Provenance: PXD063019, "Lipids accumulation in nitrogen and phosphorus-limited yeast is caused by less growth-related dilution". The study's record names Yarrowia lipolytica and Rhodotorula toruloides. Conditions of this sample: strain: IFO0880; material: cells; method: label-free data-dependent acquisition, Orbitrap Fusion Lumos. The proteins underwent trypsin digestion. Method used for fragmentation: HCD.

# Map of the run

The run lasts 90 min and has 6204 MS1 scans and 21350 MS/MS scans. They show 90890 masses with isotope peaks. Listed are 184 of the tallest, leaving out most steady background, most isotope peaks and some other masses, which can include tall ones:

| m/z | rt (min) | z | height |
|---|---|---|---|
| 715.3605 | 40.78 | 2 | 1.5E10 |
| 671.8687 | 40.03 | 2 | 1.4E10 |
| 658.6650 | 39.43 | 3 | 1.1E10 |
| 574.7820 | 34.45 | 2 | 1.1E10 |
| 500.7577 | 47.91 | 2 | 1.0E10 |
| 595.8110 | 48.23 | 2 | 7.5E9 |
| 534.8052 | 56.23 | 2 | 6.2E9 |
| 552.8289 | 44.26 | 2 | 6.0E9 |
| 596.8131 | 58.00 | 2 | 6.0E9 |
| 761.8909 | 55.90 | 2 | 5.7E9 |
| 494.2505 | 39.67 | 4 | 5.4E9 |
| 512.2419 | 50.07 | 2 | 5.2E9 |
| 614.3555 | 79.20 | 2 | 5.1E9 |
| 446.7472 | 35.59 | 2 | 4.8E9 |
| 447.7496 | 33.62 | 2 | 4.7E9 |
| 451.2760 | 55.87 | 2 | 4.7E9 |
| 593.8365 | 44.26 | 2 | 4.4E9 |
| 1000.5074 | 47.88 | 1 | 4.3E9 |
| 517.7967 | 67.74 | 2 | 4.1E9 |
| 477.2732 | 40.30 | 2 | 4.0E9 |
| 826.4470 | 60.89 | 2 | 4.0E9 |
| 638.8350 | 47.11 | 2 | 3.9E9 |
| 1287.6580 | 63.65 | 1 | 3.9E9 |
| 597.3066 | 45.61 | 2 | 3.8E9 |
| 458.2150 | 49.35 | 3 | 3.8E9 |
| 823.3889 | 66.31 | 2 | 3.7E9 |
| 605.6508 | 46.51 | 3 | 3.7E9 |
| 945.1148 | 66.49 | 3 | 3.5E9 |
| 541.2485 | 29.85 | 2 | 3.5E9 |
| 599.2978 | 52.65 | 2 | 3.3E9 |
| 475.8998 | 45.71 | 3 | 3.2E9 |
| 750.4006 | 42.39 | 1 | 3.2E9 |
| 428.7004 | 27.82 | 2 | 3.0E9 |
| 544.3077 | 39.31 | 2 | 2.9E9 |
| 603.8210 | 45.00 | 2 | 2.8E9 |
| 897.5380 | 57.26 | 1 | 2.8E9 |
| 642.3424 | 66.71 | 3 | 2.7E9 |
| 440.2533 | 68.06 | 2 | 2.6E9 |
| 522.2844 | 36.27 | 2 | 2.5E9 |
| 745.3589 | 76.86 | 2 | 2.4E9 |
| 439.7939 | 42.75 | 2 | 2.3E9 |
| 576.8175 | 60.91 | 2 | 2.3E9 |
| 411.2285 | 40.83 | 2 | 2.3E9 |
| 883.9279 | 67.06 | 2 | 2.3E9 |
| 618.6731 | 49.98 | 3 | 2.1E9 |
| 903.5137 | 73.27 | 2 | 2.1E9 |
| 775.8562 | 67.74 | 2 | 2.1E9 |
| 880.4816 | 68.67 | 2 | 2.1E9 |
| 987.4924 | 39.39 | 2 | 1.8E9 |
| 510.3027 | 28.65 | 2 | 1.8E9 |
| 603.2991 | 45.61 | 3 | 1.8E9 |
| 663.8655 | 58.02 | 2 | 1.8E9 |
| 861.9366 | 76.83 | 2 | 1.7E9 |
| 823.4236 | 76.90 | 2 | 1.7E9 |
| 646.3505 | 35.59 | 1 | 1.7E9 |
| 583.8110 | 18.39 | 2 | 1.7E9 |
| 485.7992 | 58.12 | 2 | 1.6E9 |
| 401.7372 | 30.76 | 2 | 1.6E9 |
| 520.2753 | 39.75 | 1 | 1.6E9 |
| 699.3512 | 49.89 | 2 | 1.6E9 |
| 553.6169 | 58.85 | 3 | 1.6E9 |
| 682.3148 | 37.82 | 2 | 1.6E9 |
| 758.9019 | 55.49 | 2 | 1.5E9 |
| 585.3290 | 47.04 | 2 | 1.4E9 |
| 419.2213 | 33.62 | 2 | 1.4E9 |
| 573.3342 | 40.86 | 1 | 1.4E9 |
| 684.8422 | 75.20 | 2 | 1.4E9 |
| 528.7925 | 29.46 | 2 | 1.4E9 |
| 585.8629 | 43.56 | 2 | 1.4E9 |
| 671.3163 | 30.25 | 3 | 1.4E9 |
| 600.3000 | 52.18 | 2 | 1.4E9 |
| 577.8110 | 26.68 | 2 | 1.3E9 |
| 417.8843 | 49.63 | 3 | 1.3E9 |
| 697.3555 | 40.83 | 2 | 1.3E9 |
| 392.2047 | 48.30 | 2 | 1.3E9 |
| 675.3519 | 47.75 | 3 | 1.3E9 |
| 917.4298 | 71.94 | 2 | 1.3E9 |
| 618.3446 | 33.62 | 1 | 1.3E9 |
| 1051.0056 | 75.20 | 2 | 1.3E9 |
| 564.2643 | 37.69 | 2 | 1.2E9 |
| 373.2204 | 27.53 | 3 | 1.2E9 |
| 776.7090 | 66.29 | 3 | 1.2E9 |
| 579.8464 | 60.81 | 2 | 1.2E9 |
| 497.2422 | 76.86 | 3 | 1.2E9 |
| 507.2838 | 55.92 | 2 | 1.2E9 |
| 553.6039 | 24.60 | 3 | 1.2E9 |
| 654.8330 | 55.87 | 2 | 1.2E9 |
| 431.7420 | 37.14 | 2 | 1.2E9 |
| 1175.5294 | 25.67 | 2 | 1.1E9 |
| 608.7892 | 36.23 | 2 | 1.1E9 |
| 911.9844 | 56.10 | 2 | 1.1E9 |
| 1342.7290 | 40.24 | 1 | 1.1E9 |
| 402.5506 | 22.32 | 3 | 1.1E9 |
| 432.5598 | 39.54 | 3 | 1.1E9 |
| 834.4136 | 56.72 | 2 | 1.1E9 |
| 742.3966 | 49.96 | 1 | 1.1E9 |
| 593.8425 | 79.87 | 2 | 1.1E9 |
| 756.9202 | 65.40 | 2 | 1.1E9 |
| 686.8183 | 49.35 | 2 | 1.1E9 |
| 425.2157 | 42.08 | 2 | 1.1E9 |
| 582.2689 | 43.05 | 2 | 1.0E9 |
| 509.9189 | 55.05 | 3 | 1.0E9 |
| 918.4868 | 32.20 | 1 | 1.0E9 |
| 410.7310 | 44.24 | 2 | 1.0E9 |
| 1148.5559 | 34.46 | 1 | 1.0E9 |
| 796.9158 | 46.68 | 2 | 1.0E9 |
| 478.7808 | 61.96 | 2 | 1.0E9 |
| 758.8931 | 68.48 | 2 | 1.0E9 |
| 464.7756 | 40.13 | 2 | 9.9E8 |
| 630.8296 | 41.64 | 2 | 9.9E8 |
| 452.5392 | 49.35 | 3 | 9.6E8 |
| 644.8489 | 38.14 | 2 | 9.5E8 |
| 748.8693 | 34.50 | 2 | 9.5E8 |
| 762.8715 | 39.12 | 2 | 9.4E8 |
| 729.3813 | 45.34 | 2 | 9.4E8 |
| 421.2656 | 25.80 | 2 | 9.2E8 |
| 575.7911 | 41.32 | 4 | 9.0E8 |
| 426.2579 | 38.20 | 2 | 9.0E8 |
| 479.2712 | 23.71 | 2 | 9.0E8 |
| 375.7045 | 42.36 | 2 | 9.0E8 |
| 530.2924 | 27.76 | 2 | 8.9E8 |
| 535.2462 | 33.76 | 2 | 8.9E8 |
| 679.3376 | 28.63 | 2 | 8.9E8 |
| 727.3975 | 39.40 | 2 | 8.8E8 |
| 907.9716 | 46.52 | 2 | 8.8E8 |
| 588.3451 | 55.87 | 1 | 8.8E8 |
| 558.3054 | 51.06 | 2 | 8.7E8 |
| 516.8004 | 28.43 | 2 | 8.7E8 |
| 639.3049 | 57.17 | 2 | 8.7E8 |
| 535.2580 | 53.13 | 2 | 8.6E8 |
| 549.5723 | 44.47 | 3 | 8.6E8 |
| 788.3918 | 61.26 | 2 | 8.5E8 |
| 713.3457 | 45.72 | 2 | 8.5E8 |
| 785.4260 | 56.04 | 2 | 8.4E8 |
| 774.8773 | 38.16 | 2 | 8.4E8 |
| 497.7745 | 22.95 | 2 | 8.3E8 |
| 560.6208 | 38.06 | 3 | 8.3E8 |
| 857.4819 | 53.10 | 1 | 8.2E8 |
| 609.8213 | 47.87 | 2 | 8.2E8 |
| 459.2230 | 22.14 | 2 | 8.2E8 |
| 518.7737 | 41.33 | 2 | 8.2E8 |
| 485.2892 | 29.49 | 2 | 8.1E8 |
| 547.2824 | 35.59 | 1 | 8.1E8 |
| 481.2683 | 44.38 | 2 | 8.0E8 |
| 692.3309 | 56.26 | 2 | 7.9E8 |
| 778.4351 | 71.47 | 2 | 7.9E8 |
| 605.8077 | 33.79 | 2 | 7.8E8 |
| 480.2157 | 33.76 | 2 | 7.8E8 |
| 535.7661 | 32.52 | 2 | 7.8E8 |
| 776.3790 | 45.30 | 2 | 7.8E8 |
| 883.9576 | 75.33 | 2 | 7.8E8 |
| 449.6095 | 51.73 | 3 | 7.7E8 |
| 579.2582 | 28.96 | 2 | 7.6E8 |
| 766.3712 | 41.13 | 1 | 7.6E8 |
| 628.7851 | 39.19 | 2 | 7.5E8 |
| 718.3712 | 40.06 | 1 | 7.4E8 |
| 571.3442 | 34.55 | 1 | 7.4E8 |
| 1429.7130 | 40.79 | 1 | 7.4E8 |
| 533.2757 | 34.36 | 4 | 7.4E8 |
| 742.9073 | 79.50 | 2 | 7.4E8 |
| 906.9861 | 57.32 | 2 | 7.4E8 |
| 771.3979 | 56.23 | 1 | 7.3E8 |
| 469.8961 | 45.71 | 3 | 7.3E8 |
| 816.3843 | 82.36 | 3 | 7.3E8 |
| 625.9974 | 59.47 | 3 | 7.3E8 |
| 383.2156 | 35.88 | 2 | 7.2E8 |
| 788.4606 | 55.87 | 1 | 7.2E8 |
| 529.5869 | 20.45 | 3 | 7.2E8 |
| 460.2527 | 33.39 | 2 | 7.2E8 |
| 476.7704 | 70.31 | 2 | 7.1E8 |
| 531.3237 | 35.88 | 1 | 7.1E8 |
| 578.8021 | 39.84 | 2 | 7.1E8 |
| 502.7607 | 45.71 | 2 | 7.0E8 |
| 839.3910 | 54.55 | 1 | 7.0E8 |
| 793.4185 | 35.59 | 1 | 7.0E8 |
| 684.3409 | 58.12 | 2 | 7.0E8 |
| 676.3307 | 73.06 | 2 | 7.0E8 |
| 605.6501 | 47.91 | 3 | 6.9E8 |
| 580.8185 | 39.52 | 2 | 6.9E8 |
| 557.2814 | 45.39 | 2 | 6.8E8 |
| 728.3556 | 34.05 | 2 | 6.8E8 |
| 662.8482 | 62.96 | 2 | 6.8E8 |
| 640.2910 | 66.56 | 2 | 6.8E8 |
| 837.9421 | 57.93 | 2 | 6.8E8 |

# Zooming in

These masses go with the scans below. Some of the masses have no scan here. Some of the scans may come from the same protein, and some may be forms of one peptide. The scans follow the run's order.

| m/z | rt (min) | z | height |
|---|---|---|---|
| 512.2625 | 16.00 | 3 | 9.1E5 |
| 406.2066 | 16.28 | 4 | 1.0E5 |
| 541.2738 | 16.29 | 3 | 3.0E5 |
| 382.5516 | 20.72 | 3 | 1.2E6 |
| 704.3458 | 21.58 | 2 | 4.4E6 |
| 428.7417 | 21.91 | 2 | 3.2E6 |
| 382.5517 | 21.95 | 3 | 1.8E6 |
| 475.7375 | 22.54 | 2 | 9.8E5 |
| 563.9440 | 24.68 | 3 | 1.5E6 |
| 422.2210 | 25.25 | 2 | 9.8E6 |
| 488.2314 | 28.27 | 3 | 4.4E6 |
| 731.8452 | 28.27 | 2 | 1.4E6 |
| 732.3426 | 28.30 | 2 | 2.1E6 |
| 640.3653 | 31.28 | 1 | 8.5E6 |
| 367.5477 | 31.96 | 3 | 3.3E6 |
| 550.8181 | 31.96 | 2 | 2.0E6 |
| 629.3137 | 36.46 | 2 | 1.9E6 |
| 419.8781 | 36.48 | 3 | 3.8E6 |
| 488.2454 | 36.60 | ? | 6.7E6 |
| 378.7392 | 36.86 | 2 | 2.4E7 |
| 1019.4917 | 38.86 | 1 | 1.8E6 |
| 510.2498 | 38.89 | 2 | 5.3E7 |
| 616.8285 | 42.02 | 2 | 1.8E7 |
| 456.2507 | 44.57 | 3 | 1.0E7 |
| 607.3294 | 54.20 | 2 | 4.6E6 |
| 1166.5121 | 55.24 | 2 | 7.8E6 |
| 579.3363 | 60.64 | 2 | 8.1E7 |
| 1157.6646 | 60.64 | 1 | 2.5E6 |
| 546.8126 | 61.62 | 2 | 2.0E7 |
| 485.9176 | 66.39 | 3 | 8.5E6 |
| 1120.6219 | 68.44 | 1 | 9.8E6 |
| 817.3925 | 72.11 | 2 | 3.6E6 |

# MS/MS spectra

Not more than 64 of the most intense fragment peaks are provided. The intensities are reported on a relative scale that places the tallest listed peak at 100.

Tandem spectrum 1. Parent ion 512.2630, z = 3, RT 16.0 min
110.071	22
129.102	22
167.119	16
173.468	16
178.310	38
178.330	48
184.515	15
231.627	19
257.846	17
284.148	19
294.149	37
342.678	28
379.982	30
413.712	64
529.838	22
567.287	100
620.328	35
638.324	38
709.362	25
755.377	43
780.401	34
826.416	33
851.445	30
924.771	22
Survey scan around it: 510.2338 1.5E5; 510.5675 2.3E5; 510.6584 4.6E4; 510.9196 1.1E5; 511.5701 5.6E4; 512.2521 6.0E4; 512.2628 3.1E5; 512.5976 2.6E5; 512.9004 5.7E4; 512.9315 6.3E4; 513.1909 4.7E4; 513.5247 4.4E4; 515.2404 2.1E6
Marked peaks: imm. H = 110.071, y1-H2O = 129.102, y5++ = 284.148, b6++ = 294.149, b7++ = 342.678, b9++ = 413.712, y5 = 567.287, y13++ = 620.328, y6 = 638.324, y7 = 709.362, b8 = 755.377, y8 = 780.401, b9 = 826.416, y9 = 851.445
Ranking:
1. SAHPPPPAAAAPAHDK 0.90

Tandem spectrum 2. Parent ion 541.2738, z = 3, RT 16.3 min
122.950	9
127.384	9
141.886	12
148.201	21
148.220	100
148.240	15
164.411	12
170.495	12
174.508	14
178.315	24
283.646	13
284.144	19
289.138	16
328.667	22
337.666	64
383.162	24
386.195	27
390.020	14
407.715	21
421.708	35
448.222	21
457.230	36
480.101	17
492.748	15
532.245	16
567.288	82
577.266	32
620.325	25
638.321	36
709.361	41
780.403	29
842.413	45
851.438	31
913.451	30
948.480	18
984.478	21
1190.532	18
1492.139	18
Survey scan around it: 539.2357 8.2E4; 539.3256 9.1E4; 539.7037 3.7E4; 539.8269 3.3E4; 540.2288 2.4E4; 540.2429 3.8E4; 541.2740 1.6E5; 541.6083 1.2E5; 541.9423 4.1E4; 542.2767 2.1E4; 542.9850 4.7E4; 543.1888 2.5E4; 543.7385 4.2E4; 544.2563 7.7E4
Relative to scan 1, the neutral mass is about 87.03 Da heavier. Recurring here: that scan's y5, y5++, y6, y7, y8, y9 and y13++. Shifted by that mass, divided by the ion's charge: scan 1's b6++ to 337.666 (b7++ here), b7++ to 386.195 (b8++ here), b8 to 842.413 (b9 here), b9 to 913.451 (b10 here), b9++ to 457.230 (b10++ here).
Marked peaks: y5++ = 284.144, b6++ = 289.138, b7-H2O++ = 328.667, b7++ = 337.666, b4 = 383.162, b8++ = 386.195, b9++ = 421.708, b10-H2O++ = 448.222, b10++ = 457.230, b11++ = 492.748, y5 = 567.288, b6 = 577.266, y13++ = 620.325, y6 = 638.321, y7 = 709.361, y8 = 780.403, b9 = 842.413, y9 = 851.438, b10 = 913.451, y10 = 948.480, b11 = 984.478
Ranking:
1. SSAHPPPPAAAAPAHDK 0.99

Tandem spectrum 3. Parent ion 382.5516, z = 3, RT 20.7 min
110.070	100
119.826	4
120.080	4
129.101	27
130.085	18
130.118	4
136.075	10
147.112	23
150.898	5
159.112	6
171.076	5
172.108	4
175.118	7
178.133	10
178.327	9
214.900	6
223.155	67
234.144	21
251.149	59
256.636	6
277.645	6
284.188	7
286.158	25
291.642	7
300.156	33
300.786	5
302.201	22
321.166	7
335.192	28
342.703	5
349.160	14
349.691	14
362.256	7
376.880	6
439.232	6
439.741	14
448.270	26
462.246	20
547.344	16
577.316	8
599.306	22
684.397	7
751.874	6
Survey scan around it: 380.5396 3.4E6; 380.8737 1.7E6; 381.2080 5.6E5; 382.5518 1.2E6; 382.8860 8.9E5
Marked peaks: imm. H = 110.070, y1-H2O = 129.101, y1-NH3 = 130.085, y1 = 147.112, a2 = 223.155, y2 = 234.144, b2 = 251.149, b5-NH3++ = 291.642, b5++ = 300.156, y3 = 335.192, y6++ = 342.703, int(PNH) = 349.160, b6++ = 349.691, precursor-NH3+++ = 376.880, y8-NH3++ = 439.741, y4 = 448.270, b4 = 462.246, y5 = 547.344, b5 = 599.306, y6 = 684.397
Ranking:
1. HIPNHVITSK 0.99

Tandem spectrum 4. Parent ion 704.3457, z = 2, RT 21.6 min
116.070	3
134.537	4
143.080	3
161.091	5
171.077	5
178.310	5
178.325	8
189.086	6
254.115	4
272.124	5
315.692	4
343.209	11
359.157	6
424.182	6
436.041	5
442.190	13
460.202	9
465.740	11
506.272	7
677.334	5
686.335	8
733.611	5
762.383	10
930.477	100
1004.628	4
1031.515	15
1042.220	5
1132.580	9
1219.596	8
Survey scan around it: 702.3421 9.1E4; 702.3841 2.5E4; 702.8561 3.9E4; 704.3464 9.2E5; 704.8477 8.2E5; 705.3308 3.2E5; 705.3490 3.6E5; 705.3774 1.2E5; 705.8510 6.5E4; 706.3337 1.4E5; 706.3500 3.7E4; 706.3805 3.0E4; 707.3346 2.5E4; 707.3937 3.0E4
Marked peaks: a2 = 161.091, b2-H2O = 171.077, b2 = 189.086, y3 = 343.209, b4-H2O = 359.157, b5-H2O = 460.202, y8++ = 465.740, y4 = 506.272, y6 = 762.383, y8 = 930.477, y9 = 1031.515, y10 = 1132.580, y11 = 1219.596
Ranking:
1. STSTTPAQQYPAR 0.99

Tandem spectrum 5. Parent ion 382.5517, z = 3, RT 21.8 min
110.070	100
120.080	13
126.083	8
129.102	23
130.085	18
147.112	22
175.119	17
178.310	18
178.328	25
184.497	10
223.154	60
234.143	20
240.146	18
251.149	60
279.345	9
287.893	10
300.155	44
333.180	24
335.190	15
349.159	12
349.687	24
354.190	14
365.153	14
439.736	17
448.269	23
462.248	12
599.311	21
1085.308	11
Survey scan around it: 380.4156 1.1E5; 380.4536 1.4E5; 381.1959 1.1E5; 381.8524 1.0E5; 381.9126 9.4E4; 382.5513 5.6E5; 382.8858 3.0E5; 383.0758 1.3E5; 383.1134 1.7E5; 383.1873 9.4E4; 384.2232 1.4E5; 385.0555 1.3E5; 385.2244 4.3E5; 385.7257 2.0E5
The same precursor as scan 3. The peaks in common include that scan's b4, b5, b5++, b6++, y1, y2, y3 and y4.
Marked peaks: imm. H = 110.070, y1-H2O = 129.102, y1-NH3 = 130.085, y1 = 147.112, a2 = 223.154, y2 = 234.143, b2 = 251.149, b5++ = 300.155, y3 = 335.190, int(PNH) = 349.159, b6++ = 349.687, y8-NH3++ = 439.736, y4 = 448.269, b4 = 462.248, b5 = 599.311
Ranking:
1. HIPNHVITSK 0.99

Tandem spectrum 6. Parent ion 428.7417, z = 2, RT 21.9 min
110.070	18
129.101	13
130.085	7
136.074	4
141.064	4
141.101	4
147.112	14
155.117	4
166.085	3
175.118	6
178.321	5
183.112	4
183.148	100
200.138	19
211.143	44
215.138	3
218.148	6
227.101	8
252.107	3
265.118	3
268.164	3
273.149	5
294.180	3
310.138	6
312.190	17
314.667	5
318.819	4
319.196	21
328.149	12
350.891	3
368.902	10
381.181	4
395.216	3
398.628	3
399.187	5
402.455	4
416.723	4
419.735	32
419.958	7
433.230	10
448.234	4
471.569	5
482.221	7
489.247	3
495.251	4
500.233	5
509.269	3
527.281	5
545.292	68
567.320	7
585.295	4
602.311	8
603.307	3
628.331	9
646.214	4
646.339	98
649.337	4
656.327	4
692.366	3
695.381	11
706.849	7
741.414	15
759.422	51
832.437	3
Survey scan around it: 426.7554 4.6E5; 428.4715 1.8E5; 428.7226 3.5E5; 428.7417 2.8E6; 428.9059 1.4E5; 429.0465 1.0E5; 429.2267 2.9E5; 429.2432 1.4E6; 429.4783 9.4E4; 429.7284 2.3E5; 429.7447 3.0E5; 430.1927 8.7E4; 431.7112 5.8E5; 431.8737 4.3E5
Marked peaks: y1-H2O = 129.101, y1-NH3 = 130.085, y1 = 147.112, a2 = 183.148, y2-H2O = 200.138, b2 = 211.143, int(LT) = 215.138, y2 = 218.148, int(PE) = 227.101, y5++ = 273.149, b3-H2O = 294.180, int(TPE-H2O) = 310.138, b3 = 312.190, y6-H2O++ = 314.667, y3 = 319.196, int(TPE) = 328.149, int(PETA) = 399.187, precursor-H2O++ = 419.735, y4 = 448.234, y5-H2O = 527.281, y5 = 545.292, y6-H2O = 628.331, y6 = 646.339, b7-H2O = 692.366, y7-H2O = 741.414, y7 = 759.422
Ranking:
1. PLTPETAK 0.99

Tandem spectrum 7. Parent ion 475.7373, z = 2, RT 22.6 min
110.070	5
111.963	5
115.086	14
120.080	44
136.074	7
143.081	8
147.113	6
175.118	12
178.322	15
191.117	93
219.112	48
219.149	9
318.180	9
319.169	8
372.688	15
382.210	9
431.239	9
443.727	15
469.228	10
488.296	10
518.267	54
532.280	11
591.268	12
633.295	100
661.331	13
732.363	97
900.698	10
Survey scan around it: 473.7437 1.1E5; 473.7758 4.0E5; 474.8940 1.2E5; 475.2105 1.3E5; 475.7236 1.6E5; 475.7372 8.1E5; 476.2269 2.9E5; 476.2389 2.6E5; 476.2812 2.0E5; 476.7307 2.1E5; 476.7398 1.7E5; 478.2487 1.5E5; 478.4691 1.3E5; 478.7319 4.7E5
Marked peaks: imm. F = 120.080, y1 = 175.118, a2 = 191.117, b2 = 219.112, b3 = 318.180, y4 = 431.239, y5 = 518.267, y6 = 633.295, y7 = 732.363
Ranking:
1. AFVDSGAQR 0.95

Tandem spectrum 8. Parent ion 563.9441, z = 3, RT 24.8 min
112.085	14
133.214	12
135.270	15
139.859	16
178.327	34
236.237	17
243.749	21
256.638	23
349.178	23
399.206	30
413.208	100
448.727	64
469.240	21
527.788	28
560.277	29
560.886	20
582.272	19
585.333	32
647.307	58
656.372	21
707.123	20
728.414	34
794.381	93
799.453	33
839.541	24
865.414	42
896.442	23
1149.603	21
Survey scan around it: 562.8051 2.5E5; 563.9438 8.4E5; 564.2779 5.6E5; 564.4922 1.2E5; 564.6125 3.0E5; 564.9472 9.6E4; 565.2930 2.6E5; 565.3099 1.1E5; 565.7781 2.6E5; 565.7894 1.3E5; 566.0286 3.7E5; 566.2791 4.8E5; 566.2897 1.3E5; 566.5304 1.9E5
Marked peaks: imm. R-NH3 = 112.085, b4++ = 256.638, b6++ = 349.178, b7++ = 413.208, b8++ = 448.727, y5 = 560.277, y6 = 647.307, y7 = 794.381, y8 = 865.414, b8 = 896.442
Ranking:
1. ARFHANQAFSQEAGR 0.90

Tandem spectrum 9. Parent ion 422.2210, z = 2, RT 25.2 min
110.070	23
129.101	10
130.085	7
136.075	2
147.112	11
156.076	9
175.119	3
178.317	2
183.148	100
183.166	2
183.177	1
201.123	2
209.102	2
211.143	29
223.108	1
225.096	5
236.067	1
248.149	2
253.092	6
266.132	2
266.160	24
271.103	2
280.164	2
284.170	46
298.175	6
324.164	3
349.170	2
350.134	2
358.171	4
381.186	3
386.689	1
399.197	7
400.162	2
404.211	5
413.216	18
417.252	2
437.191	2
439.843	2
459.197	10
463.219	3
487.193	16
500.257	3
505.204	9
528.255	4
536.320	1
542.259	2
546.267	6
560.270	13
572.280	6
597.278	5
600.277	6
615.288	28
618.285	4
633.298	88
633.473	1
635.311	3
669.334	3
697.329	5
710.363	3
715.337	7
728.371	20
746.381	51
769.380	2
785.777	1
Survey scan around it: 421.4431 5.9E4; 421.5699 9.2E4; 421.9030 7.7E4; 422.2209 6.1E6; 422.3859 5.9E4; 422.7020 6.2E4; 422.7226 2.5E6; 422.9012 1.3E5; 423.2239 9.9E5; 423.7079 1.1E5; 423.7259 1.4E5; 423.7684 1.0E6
Marked peaks: -
Ranking: none found

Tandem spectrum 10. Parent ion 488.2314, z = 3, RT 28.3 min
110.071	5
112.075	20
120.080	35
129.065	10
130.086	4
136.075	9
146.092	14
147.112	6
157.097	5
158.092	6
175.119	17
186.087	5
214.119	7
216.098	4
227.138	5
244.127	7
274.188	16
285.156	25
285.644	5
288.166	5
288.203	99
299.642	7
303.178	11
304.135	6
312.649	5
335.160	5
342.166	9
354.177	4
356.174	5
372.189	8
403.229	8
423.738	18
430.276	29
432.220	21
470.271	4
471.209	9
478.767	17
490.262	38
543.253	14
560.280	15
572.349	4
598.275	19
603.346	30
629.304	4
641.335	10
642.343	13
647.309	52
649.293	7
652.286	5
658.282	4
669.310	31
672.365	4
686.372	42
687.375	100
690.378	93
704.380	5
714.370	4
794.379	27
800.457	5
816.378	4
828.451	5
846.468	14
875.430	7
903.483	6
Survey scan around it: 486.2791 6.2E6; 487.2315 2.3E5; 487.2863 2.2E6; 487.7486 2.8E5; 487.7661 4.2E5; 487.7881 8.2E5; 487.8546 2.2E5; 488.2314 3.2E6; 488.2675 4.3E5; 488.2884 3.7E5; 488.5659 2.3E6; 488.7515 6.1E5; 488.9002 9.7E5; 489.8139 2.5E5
Relative to scan 8, the neutral mass is about 227.14 Da lighter. The peaks in common include scan 8's y5, y6 and y7. Moved by the same mass, divided by the ion's charge: that scan's b7++ to 299.642 (b5++ here), b8 to 669.310 (b6 here), b8++ to 335.160 (b6++ here).
Marked peaks: imm. H = 110.071, imm. F = 120.080, y1-NH3 = 158.092, y1 = 175.119, b5++ = 299.642, y3 = 303.178, b6++ = 335.160, b3 = 356.174, y4 = 432.220, y5-NH3 = 543.253, y5 = 560.280, b5 = 598.275, y6-H2O = 629.304, y6 = 647.309, b6-NH3 = 652.286, b6 = 669.310, y7 = 794.379, b7 = 816.378
Ranking:
1. FHANQAFSQEAGR 0.99

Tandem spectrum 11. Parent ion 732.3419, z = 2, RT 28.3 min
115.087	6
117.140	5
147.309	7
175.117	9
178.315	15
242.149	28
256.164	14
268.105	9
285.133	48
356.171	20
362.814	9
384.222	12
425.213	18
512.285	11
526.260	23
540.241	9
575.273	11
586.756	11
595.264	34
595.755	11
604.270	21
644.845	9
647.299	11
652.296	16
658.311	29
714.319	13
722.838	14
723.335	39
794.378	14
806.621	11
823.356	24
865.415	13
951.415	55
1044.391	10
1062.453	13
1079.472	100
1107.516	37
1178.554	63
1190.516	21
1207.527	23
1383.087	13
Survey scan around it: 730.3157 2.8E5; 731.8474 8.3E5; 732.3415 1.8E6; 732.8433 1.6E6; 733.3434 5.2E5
Marked peaks: y1 = 175.117, b2 = 285.133, b3 = 356.171, y12++ = 658.311, precursor-H2O++ = 722.838, precursor-NH3++ = 723.335, y7 = 794.378, y8 = 865.415, y10 = 1107.516, y11 = 1178.554
Ranking:
1. FHANQAFSQEAGR via the M+1 peak 0.99

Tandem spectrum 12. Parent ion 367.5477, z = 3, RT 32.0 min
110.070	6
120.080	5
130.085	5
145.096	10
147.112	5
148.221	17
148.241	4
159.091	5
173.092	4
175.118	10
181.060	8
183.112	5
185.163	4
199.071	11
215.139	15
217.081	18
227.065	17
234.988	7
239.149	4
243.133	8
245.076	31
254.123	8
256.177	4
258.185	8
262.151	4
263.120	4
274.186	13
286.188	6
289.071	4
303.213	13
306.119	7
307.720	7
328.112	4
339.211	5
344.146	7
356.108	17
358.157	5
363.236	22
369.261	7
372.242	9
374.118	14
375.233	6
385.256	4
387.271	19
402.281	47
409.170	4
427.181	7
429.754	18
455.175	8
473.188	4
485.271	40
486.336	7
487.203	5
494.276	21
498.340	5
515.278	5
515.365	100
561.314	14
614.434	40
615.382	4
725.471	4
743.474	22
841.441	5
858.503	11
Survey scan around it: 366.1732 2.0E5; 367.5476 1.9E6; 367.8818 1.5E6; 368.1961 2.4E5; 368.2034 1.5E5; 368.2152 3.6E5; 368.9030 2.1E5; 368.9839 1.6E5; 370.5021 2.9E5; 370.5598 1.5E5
Marked peaks: y1-NH3 = 130.085, y1 = 147.112, a2 = 215.139, int(ED-CO) = 217.081, int(ED-H2O) = 227.065, b2 = 243.133, int(ED) = 245.076, int(VR) = 256.177, y4++ = 258.185, y2-NH3 = 286.188, y2 = 303.213, y5++ = 307.720, int(DEV) = 344.146, int(EDE-H2O) = 356.108, b3 = 358.157, y6-H2O++ = 363.236, int(LVR) = 369.261, y6++ = 372.242, int(EDE) = 374.118, y3-NH3 = 385.256, y3 = 402.281, y7++ = 429.754, int(EDEV) = 473.188, y8-H2O++ = 485.271, b4 = 487.203, y8++ = 494.276, y4-NH3 = 498.340, y4 = 515.365, y5 = 614.434, y6-H2O = 725.471, y6 = 743.474, y7 = 858.503
Ranking:
1. IEDEVLVRK 0.99

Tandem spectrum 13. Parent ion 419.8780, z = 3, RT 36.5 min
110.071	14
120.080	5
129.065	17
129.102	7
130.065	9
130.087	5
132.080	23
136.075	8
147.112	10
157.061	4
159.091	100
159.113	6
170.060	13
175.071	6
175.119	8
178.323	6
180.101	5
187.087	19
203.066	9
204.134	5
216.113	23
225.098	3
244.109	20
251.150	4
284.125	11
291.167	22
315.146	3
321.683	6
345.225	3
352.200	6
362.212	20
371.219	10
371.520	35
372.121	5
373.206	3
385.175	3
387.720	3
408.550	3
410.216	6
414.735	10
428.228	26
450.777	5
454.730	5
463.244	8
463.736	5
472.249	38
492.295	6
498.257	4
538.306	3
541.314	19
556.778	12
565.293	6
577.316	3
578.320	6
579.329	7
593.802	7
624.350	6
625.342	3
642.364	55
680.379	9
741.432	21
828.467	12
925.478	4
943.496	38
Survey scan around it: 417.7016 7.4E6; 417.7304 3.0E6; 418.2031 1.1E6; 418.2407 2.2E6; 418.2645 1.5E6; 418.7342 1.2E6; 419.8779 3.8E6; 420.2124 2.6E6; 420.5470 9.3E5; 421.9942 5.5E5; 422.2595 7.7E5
Marked peaks: imm. H = 110.071, b2 = 129.065, y1-H2O = 129.102, y1-NH3 = 130.087, y1 = 147.112, imm. W = 159.091, int(N[Deamidated]S-CO) = 175.071, int(N[Deamidated]S) = 203.066, y2 = 204.134, int(GW-CO) = 216.113, int(HS) = 225.098, int(GW) = 244.109, int(LH) = 251.150, y3 = 291.167, b3 = 315.146, y6++ = 321.683, int(TLH) = 352.200, y7-H2O++ = 362.212, y7++ = 371.219, y4-H2O = 410.216, y8++ = 414.735, y4 = 428.228, y9-H2O++ = 463.244, y9-NH3++ = 463.736, y9++ = 472.249, y5 = 541.314, y10-NH3++ = 556.778, y10++ = 565.293, y11++ = 593.802, y6-H2O = 624.350, y6-NH3 = 625.342, y6 = 642.364, y7 = 741.432, y8 = 828.467, y9-H2O = 925.478, y9 = 943.496
Ranking:
1. AGWN[Deamidated]SVTLHSGK 0.99

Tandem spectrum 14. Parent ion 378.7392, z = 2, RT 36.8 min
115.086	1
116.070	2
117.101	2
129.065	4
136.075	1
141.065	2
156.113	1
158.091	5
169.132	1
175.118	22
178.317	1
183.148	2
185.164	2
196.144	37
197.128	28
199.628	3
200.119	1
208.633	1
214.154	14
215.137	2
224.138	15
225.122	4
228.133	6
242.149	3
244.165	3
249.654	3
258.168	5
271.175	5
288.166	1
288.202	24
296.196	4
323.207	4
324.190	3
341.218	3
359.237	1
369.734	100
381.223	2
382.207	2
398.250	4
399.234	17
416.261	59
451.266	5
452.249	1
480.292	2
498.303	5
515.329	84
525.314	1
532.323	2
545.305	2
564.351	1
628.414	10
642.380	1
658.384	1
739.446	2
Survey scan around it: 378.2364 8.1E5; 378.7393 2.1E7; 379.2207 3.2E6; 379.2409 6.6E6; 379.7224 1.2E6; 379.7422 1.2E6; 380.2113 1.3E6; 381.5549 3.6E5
Marked peaks: int(GA) = 129.065, y1-NH3 = 158.091, y1 = 175.118, y4-NH3++ = 200.119, y4++ = 208.633, a2 = 214.154, b2-H2O = 224.138, b2-NH3 = 225.122, int(VGA) = 228.133, b2 = 242.149, y5-NH3++ = 249.654, y5++ = 258.168, y2-NH3 = 271.175, y2 = 288.202, b3-H2O = 323.207, b3-NH3 = 324.190, b3 = 341.218, y3 = 359.237, precursor-H2O++ = 369.734, y4-H2O = 398.250, y4-NH3 = 399.234, y4 = 416.261, b5-H2O = 451.266, b5-NH3 = 452.249, y5-NH3 = 498.303, y5 = 515.329, b6-H2O = 564.351, y6 = 628.414
Ranking:
1. QLVGALR 0.70

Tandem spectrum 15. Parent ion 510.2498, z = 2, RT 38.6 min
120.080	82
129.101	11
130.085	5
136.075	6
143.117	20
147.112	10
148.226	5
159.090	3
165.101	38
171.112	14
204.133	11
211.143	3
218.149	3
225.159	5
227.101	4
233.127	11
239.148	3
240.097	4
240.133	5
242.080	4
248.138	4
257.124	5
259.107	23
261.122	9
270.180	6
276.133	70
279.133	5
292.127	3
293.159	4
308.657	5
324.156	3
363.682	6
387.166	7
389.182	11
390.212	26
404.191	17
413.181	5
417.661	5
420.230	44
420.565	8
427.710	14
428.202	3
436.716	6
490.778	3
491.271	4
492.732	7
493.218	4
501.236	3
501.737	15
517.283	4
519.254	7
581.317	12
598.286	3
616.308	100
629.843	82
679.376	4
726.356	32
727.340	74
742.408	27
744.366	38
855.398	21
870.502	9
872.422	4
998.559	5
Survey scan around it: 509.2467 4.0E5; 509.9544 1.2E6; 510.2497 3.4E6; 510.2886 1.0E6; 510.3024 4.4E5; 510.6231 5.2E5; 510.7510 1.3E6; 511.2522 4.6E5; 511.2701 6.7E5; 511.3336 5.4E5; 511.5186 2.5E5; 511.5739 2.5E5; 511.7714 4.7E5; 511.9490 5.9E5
Marked peaks: imm. F = 120.080, y1-H2O = 129.101, y1-NH3 = 130.085, y1 = 147.112, imm. W = 159.090, y2 = 204.133, int(PE) = 227.101, a2 = 248.138, int(QQ) = 257.124, b2-NH3 = 259.107, b2 = 276.133, y5++ = 308.657, y6-H2O++ = 363.682, b3-NH3 = 387.166, y3 = 390.212, b3 = 404.191, int(PEW) = 413.181, y7-H2O++ = 427.710, y7-NH3++ = 428.202, y7++ = 436.716, precursor-NH3++ = 501.737, y4 = 519.254, y5 = 616.308, y6-H2O = 726.356, y6-NH3 = 727.340, y6 = 744.366, y7-NH3 = 855.398, y7 = 872.422
Ranking:
1. FQQPEWGK 0.99

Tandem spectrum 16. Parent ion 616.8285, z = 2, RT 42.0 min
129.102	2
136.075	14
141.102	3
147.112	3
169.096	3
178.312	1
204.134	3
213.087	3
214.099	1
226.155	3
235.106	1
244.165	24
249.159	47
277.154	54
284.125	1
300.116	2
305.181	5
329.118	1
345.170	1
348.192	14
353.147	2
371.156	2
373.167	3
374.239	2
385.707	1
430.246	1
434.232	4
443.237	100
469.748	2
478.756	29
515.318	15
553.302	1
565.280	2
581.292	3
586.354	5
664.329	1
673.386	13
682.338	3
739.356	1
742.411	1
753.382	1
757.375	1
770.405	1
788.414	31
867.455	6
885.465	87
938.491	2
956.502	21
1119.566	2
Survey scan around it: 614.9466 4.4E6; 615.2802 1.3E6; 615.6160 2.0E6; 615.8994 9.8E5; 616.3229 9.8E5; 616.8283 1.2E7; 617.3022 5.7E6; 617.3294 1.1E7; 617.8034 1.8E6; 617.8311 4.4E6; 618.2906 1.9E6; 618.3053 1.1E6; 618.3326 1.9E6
Marked peaks: y1-H2O = 129.102, imm. Y = 136.075, int(AP-CO) = 141.102, y1 = 147.112, int(AP) = 169.096, y2 = 204.134, int(PD) = 213.087, int(YA) = 235.106, a2 = 249.159, b2 = 277.154, int(APD) = 284.125, int(PDS) = 300.116, y3 = 305.181, b3 = 348.192, int(APDS) = 371.156, y8-H2O++ = 385.707, y9-H2O++ = 434.232, y9++ = 443.237, y10-H2O++ = 469.748, y10++ = 478.756, y5 = 515.318, int(PDSAPI) = 581.292, y6 = 586.354, y7 = 673.386, y8-H2O = 770.405, y8 = 788.414, y9-H2O = 867.455, y9 = 885.465, y10-H2O = 938.491, y10 = 956.502, y11 = 1119.566
Ranking:
1. LYAPDSAPITGK 0.99

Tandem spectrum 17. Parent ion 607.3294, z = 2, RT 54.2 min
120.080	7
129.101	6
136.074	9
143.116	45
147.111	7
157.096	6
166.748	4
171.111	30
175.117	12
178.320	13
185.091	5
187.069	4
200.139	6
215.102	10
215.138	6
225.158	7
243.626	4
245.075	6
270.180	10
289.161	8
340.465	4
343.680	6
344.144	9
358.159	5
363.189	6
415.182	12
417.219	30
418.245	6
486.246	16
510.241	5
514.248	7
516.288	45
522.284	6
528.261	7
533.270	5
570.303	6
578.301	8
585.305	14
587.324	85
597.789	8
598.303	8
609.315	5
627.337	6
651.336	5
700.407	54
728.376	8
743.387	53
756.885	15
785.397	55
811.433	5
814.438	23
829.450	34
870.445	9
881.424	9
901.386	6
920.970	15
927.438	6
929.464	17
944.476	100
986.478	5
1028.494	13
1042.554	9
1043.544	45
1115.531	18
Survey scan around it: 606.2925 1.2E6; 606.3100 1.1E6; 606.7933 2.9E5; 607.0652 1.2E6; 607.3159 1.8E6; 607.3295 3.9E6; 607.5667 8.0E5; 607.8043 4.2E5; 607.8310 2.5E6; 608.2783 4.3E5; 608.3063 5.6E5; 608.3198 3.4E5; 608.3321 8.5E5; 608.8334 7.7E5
Marked peaks: a2 = 143.116, b2 = 171.111, y1 = 175.117, int(VD) = 215.102, int(DE) = 245.075, b3 = 270.180, y2 = 289.161, int(VDE) = 344.144, int(DEL) = 358.159, y3 = 417.219, b5 = 514.248, y4 = 516.288, y5-NH3 = 570.303, y5 = 587.324, b6-H2O = 609.315, b6 = 627.337, y6 = 700.407, y7-H2O = 811.433, y7 = 829.450, y8 = 944.476, y9 = 1043.544
Ranking:
1. GIVDELAVQNR 0.99

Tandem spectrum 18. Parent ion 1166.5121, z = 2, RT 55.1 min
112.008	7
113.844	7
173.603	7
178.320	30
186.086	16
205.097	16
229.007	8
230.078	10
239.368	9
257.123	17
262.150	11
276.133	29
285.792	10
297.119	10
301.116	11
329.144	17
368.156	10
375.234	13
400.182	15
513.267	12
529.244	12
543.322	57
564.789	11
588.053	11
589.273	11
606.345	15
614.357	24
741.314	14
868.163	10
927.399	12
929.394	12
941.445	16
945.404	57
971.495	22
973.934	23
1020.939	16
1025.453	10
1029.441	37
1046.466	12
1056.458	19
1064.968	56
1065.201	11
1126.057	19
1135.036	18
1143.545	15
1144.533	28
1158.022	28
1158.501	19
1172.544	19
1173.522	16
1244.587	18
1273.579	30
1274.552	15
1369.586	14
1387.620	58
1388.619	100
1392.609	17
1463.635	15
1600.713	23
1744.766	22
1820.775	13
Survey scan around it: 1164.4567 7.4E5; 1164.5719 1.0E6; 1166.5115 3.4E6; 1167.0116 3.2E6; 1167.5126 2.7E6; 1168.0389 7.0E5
Marked peaks: y1 = 205.097, int(GQA) = 257.123, y2 = 276.133, int(NDA) = 301.116, b3 = 329.144, b4 = 400.182, b5 = 513.267, y5 = 589.273, y9-H2O = 927.399, y9 = 945.404, b10 = 1025.453, a11 = 1144.533, b11 = 1172.544, b12 = 1273.579, b13 = 1387.620
Ranking:
1. VNDALSSSNHFTNPDGSQGQAW 0.90

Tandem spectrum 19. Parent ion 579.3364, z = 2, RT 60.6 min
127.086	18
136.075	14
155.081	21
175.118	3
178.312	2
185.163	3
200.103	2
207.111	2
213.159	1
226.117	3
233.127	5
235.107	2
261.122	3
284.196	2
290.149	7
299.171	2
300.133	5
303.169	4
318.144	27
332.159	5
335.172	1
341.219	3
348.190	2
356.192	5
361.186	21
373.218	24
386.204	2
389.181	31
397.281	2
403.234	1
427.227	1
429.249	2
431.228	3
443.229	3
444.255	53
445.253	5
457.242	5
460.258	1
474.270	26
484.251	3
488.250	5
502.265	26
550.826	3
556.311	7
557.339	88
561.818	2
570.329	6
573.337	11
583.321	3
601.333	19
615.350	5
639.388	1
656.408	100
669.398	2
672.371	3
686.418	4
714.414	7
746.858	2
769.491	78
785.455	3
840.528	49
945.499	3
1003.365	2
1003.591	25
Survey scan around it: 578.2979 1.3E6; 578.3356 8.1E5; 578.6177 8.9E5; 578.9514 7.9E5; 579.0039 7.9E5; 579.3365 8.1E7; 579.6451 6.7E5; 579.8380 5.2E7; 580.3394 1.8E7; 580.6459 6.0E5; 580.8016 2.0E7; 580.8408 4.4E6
Marked peaks: a2 = 127.086, imm. Y = 136.075, b2 = 155.081, y1 = 175.118, int(LV-CO) = 185.163, int(YA-CO) = 207.111, int(LV) = 213.159, int(PY-CO) = 233.127, int(YA) = 235.107, int(PY) = 261.122, int(ALV) = 284.196, a3 = 290.149, b3-H2O = 300.133, b3 = 318.144, int(PYA) = 332.159, int(YAL) = 348.190, y3-NH3 = 356.192, a4 = 361.186, y3 = 373.218, b4 = 389.181, int(ALVL) = 397.281, y4-NH3 = 427.227, y4 = 444.255, a5 = 474.270, b5-H2O = 484.251, b5 = 502.265, y10++ = 550.826, y5 = 557.339, precursor-H2O++ = 570.329, a6 = 573.337, b6-H2O = 583.321, b6 = 601.333, y6 = 656.408, a7 = 686.418, b7 = 714.414, y7 = 769.491, b8 = 785.455, y8 = 840.528, y9 = 1003.591
Ranking:
1. GPYALVLAPTR 0.99

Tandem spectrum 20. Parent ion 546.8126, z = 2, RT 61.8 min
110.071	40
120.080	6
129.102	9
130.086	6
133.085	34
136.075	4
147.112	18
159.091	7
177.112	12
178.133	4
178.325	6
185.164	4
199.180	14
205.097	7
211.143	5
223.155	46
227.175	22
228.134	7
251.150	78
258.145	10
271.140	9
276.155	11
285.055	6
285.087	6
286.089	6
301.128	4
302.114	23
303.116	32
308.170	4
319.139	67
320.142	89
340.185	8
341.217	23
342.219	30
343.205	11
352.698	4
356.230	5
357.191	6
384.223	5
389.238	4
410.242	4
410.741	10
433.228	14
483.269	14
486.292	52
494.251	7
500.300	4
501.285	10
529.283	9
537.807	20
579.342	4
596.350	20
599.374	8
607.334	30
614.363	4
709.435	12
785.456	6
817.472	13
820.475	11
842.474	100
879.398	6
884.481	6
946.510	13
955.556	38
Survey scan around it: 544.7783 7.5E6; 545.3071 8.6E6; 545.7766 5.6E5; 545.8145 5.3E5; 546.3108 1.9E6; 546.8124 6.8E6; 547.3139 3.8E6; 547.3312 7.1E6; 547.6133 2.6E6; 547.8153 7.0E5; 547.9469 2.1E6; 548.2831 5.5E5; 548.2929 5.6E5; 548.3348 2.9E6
Marked peaks: imm. H = 110.071, y1-H2O = 129.102, y1-NH3 = 130.086, y1 = 147.112, imm. W = 159.091, int(LP) = 211.143, a2 = 223.155, b2 = 251.150, y2-H2O = 258.145, y2 = 276.155, b3 = 308.170, int(PLE) = 340.185, b6++ = 352.698, int(LGW) = 357.191, y6-H2O++ = 384.223, y3 = 389.238, y4 = 486.292, b4 = 494.251, precursor-H2O++ = 537.807, a5 = 579.342, y5 = 599.374, b5 = 607.334, y6 = 785.456, b7 = 817.472, y7 = 842.474, b8 = 946.510, y8 = 955.556
Ranking:
1. HLGWLPLEK 0.99

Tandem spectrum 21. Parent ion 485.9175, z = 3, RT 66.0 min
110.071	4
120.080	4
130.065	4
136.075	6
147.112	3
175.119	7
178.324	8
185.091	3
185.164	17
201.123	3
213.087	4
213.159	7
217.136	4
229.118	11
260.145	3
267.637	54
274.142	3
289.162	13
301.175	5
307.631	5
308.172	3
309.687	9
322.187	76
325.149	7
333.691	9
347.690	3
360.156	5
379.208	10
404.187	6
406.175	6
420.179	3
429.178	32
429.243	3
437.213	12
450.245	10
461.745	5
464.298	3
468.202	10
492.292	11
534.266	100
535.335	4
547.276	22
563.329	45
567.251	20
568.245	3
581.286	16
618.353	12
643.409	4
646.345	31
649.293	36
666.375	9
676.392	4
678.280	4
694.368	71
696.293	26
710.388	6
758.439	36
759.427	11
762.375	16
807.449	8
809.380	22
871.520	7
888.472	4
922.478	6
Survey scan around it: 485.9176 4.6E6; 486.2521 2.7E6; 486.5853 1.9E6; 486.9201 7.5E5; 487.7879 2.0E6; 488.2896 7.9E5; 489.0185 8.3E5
Marked peaks: imm. H = 110.071, imm. F = 120.080, y1 = 175.119, int(DP-CO) = 185.091, int(LD-CO) = 201.123, int(DP) = 213.087, int(LD) = 229.118, y4++ = 267.637, b3 = 308.172, y2 = 322.187, y5++ = 325.149, b7++ = 347.690, int(MLD) = 360.156, b4 = 379.208, y3 = 437.213, b9++ = 461.745, a5 = 464.298, b5 = 492.292, y4 = 534.266, a6 = 535.335, b6 = 563.329, y5 = 649.293, a7 = 666.375, b7 = 694.368, y6 = 762.375, b8 = 807.449, b9 = 922.478
Ranking:
1. IGHALAMLDPDFR 0.99

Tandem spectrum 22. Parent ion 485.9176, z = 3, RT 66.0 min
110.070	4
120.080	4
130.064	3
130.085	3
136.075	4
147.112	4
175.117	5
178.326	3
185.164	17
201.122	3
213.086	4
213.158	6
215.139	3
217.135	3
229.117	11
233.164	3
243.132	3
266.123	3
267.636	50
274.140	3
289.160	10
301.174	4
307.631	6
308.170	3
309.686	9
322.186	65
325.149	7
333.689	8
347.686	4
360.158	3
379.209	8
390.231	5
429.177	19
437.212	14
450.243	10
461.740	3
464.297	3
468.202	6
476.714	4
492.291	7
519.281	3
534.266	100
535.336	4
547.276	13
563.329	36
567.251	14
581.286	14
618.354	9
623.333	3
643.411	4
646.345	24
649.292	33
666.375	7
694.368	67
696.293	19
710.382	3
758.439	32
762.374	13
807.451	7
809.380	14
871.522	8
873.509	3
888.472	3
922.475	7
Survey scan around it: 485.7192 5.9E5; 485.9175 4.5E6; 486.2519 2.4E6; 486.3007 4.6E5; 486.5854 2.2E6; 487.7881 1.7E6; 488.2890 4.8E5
The same precursor as scan 21 and at about the same time. The peaks in common include scan 21's y1, y2, y3, y4, y4++, y5, y5++ and y6.
Marked peaks: imm. H = 110.070, imm. F = 120.080, y1 = 175.117, int(LD-CO) = 201.122, int(DP) = 213.086, int(LD) = 229.117, int(GHA) = 266.123, y4++ = 267.636, b3 = 308.170, y2 = 322.186, y5++ = 325.149, b7++ = 347.686, int(MLD) = 360.158, b4 = 379.209, y3 = 437.212, b9++ = 461.740, a5 = 464.297, b5 = 492.291, y4 = 534.266, a6 = 535.336, b6 = 563.329, y5 = 649.292, a7 = 666.375, b7 = 694.368, y6 = 762.374, b8 = 807.451, b9 = 922.475
Ranking:
1. IGHALAMLDPDFR 0.99

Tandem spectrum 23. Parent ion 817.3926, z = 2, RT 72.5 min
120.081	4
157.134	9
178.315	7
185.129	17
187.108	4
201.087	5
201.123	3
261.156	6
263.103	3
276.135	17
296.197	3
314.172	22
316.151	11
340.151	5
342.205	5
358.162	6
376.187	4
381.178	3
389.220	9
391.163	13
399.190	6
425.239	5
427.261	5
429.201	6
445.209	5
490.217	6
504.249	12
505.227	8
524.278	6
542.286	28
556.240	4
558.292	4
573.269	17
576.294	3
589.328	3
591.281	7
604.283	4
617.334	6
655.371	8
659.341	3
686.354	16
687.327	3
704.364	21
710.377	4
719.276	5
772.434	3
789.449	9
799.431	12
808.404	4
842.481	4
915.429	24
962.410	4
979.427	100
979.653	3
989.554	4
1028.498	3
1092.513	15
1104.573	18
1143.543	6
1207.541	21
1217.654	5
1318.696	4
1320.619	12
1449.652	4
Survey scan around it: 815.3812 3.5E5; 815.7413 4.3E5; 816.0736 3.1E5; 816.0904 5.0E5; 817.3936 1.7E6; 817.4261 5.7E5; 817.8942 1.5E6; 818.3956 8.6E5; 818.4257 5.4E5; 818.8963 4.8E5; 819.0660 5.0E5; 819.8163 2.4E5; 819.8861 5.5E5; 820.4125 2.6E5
Marked peaks: a2 = 157.134, b2 = 185.129, int(AE) = 201.087, y2 = 261.156, b3 = 314.172, int(ELD-H2O) = 340.151, int(LDI) = 342.205, int(ELD) = 358.162, y3 = 376.187, b4 = 427.261, int(AELD) = 429.201, y8++ = 490.217, y4 = 505.227, b5-H2O = 524.278, b5 = 542.286, b6 = 655.371, int(PMM[Oxidation]VED) = 719.276, precursor-H2O++ = 808.404, y8-CH4SO = 915.429, y8-NH3 = 962.410, y8 = 979.427, y9 = 1092.513, y10-CH4SO = 1143.543, y10 = 1207.541, y11 = 1320.619, y12 = 1449.652
Ranking:
1. LAELDIPMM[Oxidation]VEDNK 0.50
2. LAELDIPM[Oxidation]MVEDNK 0.45
These differ only in where the modification sits.
Apparently also in the isolation window: DVTTIDFSSTILGHK [z=2] - b3 = 316.151, y8 = 842.481, y10 = 1104.573, y11 = 1217.654

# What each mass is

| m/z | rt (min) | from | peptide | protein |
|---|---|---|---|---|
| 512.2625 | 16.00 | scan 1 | SAHPPPPAAAAPAHDK | BY PROTMAP: gi|472586274|gb|EMS23802.1| heat shock transcription factor [Rhodosporidium toruloides NP11] gi|647397640|emb|CDR40844.1| RHTO0S05e07866g1_1 [Rhodosporidium toruloides] (A0A0K3CMF8) |
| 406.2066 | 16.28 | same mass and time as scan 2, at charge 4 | SSAHPPPPAAAAPAHDK | BY PROTMAP: gi|472586274|gb|EMS23802.1| heat shock transcription factor [Rhodosporidium toruloides NP11] gi|647397640|emb|CDR40844.1| RHTO0S05e07866g1_1 [Rhodosporidium toruloides] (A0A0K3CMF8) |
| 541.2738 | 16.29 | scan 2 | SSAHPPPPAAAAPAHDK | BY PROTMAP: gi|472586274|gb|EMS23802.1| heat shock transcription factor [Rhodosporidium toruloides NP11] gi|647397640|emb|CDR40844.1| RHTO0S05e07866g1_1 [Rhodosporidium toruloides] (A0A0K3CMF8) |
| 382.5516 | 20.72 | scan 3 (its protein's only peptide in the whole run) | HIPNHVITSK | Phosphoribosylaminoimidazole-succinocarboxamide synthase (A0A0K3C8G2) (rests on one peptide) |
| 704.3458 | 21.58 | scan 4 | STSTTPAQQYPAR | BY PROTMAP: gi|472588334|gb|EMS25806.1| lupus La protein [Rhodosporidium toruloides NP11] gi|647396121|emb|CDR38144.1| RHTO0S03e04522g1_1 [Rhodosporidium toruloides] (A0A0K3C894) |
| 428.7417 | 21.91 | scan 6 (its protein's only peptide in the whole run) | PLTPETAK | Rho-GAP domain-containing protein (A0A0K3CJ88) (rests on one peptide) |
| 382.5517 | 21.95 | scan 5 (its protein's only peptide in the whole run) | HIPNHVITSK | Phosphoribosylaminoimidazole-succinocarboxamide synthase (A0A0K3C8G2) (rests on one peptide) |
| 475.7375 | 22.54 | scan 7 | AFVDSGAQR | DNA damage-inducible protein 1 (A0A0K3C6L5) |
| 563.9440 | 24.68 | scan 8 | ARFHANQAFSQEAGR | BY PROTMAP: gi|472588334|gb|EMS25806.1| lupus La protein [Rhodosporidium toruloides NP11] gi|647396121|emb|CDR38144.1| RHTO0S03e04522g1_1 [Rhodosporidium toruloides] (A0A0K3C894) |
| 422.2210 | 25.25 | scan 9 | not assigned | - |
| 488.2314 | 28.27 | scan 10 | FHANQAFSQEAGR | BY PROTMAP: gi|472588334|gb|EMS25806.1| lupus La protein [Rhodosporidium toruloides NP11] gi|647396121|emb|CDR38144.1| RHTO0S03e04522g1_1 [Rhodosporidium toruloides] (A0A0K3C894) |
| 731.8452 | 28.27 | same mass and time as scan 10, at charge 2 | FHANQAFSQEAGR | BY PROTMAP: gi|472588334|gb|EMS25806.1| lupus La protein [Rhodosporidium toruloides NP11] gi|647396121|emb|CDR38144.1| RHTO0S03e04522g1_1 [Rhodosporidium toruloides] (A0A0K3C894) |
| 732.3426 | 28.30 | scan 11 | FHANQAFSQEAGR via the M+1 peak | BY PROTMAP: gi|472588334|gb|EMS25806.1| lupus La protein [Rhodosporidium toruloides NP11] gi|647396121|emb|CDR38144.1| RHTO0S03e04522g1_1 [Rhodosporidium toruloides] (A0A0K3C894) |
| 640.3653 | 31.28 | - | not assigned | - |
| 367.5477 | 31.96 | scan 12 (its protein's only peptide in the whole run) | IEDEVLVRK | BY PROTMAP: gi|472580907|gb|EMS18674.1| mitochondrial metallopeptidase [Rhodosporidium toruloides NP11] gi|647403447|emb|CDR49561.1| RHTO0S28e00474g1_1 [Rhodosporidium toruloides] (A0A0K3CE38) (rests on one peptide) |
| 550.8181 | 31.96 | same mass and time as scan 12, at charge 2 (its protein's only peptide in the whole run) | IEDEVLVRK | BY PROTMAP: gi|472580907|gb|EMS18674.1| mitochondrial metallopeptidase [Rhodosporidium toruloides NP11] gi|647403447|emb|CDR49561.1| RHTO0S28e00474g1_1 [Rhodosporidium toruloides] (A0A0K3CE38) (rests on one peptide) |
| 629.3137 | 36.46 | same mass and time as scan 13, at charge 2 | AGWN[Deamidated]SVTLHSGK | RNA helicase (A0A0K3C877) |
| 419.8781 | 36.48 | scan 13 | AGWN[Deamidated]SVTLHSGK | RNA helicase (A0A0K3C877) |
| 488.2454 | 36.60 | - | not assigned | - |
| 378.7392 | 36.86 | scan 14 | QLVGALR (uncertain) | - |
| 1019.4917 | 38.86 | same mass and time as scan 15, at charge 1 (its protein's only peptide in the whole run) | FQQPEWGK | Glycoside hydrolase family 16 protein (A0A511K9N0) (rests on one peptide) |
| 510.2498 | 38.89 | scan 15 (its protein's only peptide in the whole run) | FQQPEWGK | Glycoside hydrolase family 16 protein (A0A511K9N0) (rests on one peptide) |
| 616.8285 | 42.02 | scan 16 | LYAPDSAPITGK | BY PROTMAP: gi|472588334|gb|EMS25806.1| lupus La protein [Rhodosporidium toruloides NP11] gi|647396121|emb|CDR38144.1| RHTO0S03e04522g1_1 [Rhodosporidium toruloides] (A0A0K3C894) |
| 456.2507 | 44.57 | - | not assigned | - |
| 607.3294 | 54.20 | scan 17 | GIVDELAVQNR | BY PROTMAP: gi|472581655|gb|EMS19378.1| Frequency clock protein [Rhodosporidium toruloides NP11] gi|647398382|emb|CDR42241.1| RHTO0S06e11408g1_1 [Rhodosporidium toruloides] (A0A0K3CGP7) |
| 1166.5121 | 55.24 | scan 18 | VNDALSSSNHFTNPDGSQGQAW | BY PROTMAP: gi|472586274|gb|EMS23802.1| heat shock transcription factor [Rhodosporidium toruloides NP11] gi|647397640|emb|CDR40844.1| RHTO0S05e07866g1_1 [Rhodosporidium toruloides] (A0A0K3CMF8) |
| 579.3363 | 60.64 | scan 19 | GPYALVLAPTR | RNA helicase (A0A0K3C877) |
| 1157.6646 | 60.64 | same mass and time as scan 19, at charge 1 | GPYALVLAPTR | RNA helicase (A0A0K3C877) |
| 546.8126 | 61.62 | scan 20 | HLGWLPLEK | BY PROTMAP: gi|472588334|gb|EMS25806.1| lupus La protein [Rhodosporidium toruloides NP11] gi|647396121|emb|CDR38144.1| RHTO0S03e04522g1_1 [Rhodosporidium toruloides] (A0A0K3C894) |
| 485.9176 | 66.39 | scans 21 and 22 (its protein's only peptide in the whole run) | IGHALAMLDPDFR | Phytanoyl-CoA dioxygenase (A0A2S9ZXH1) (rests on one peptide) |
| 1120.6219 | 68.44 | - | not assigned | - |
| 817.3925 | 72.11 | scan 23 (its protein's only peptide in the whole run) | LAELDIPMM[Oxidation]VEDNK (site uncertain) | 3,4-dihydroxy-2-butanone 4-phosphate synthase (A0A0K3CL10) (rests on one peptide) |

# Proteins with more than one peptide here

- Scans 1, 2 and 18: 3 peptides of BY PROTMAP: gi|472586274|gb|EMS23802.1| heat shock transcription factor [Rhodosporidium toruloides NP11] gi|647397640|emb|CDR40844.1| RHTO0S05e07866g1_1 [Rhodosporidium toruloides] (FGENESH: predicted gene_12.184, A0A0K3CMF8). These scans cover residues 170-191 and 575-591 of its 638 residues.
- Scans 4, 8, 10, 11, 16 and 20: 5 peptides of BY PROTMAP: gi|472588334|gb|EMS25806.1| lupus La protein [Rhodosporidium toruloides NP11] gi|647396121|emb|CDR38144.1| RHTO0S03e04522g1_1 [Rhodosporidium toruloides] (FGENESH: predicted gene_1.683, A0A0K3C894). These scans cover residues 70-78, 261-272, 461-473 and 520-534 of its 565 residues.
- Scans 13 and 19: 2 peptides of RNA helicase (FGENESH: predicted gene_1.663, A0A0K3C877). These scans cover residues 541-551 and 772-783 of its 903 residues.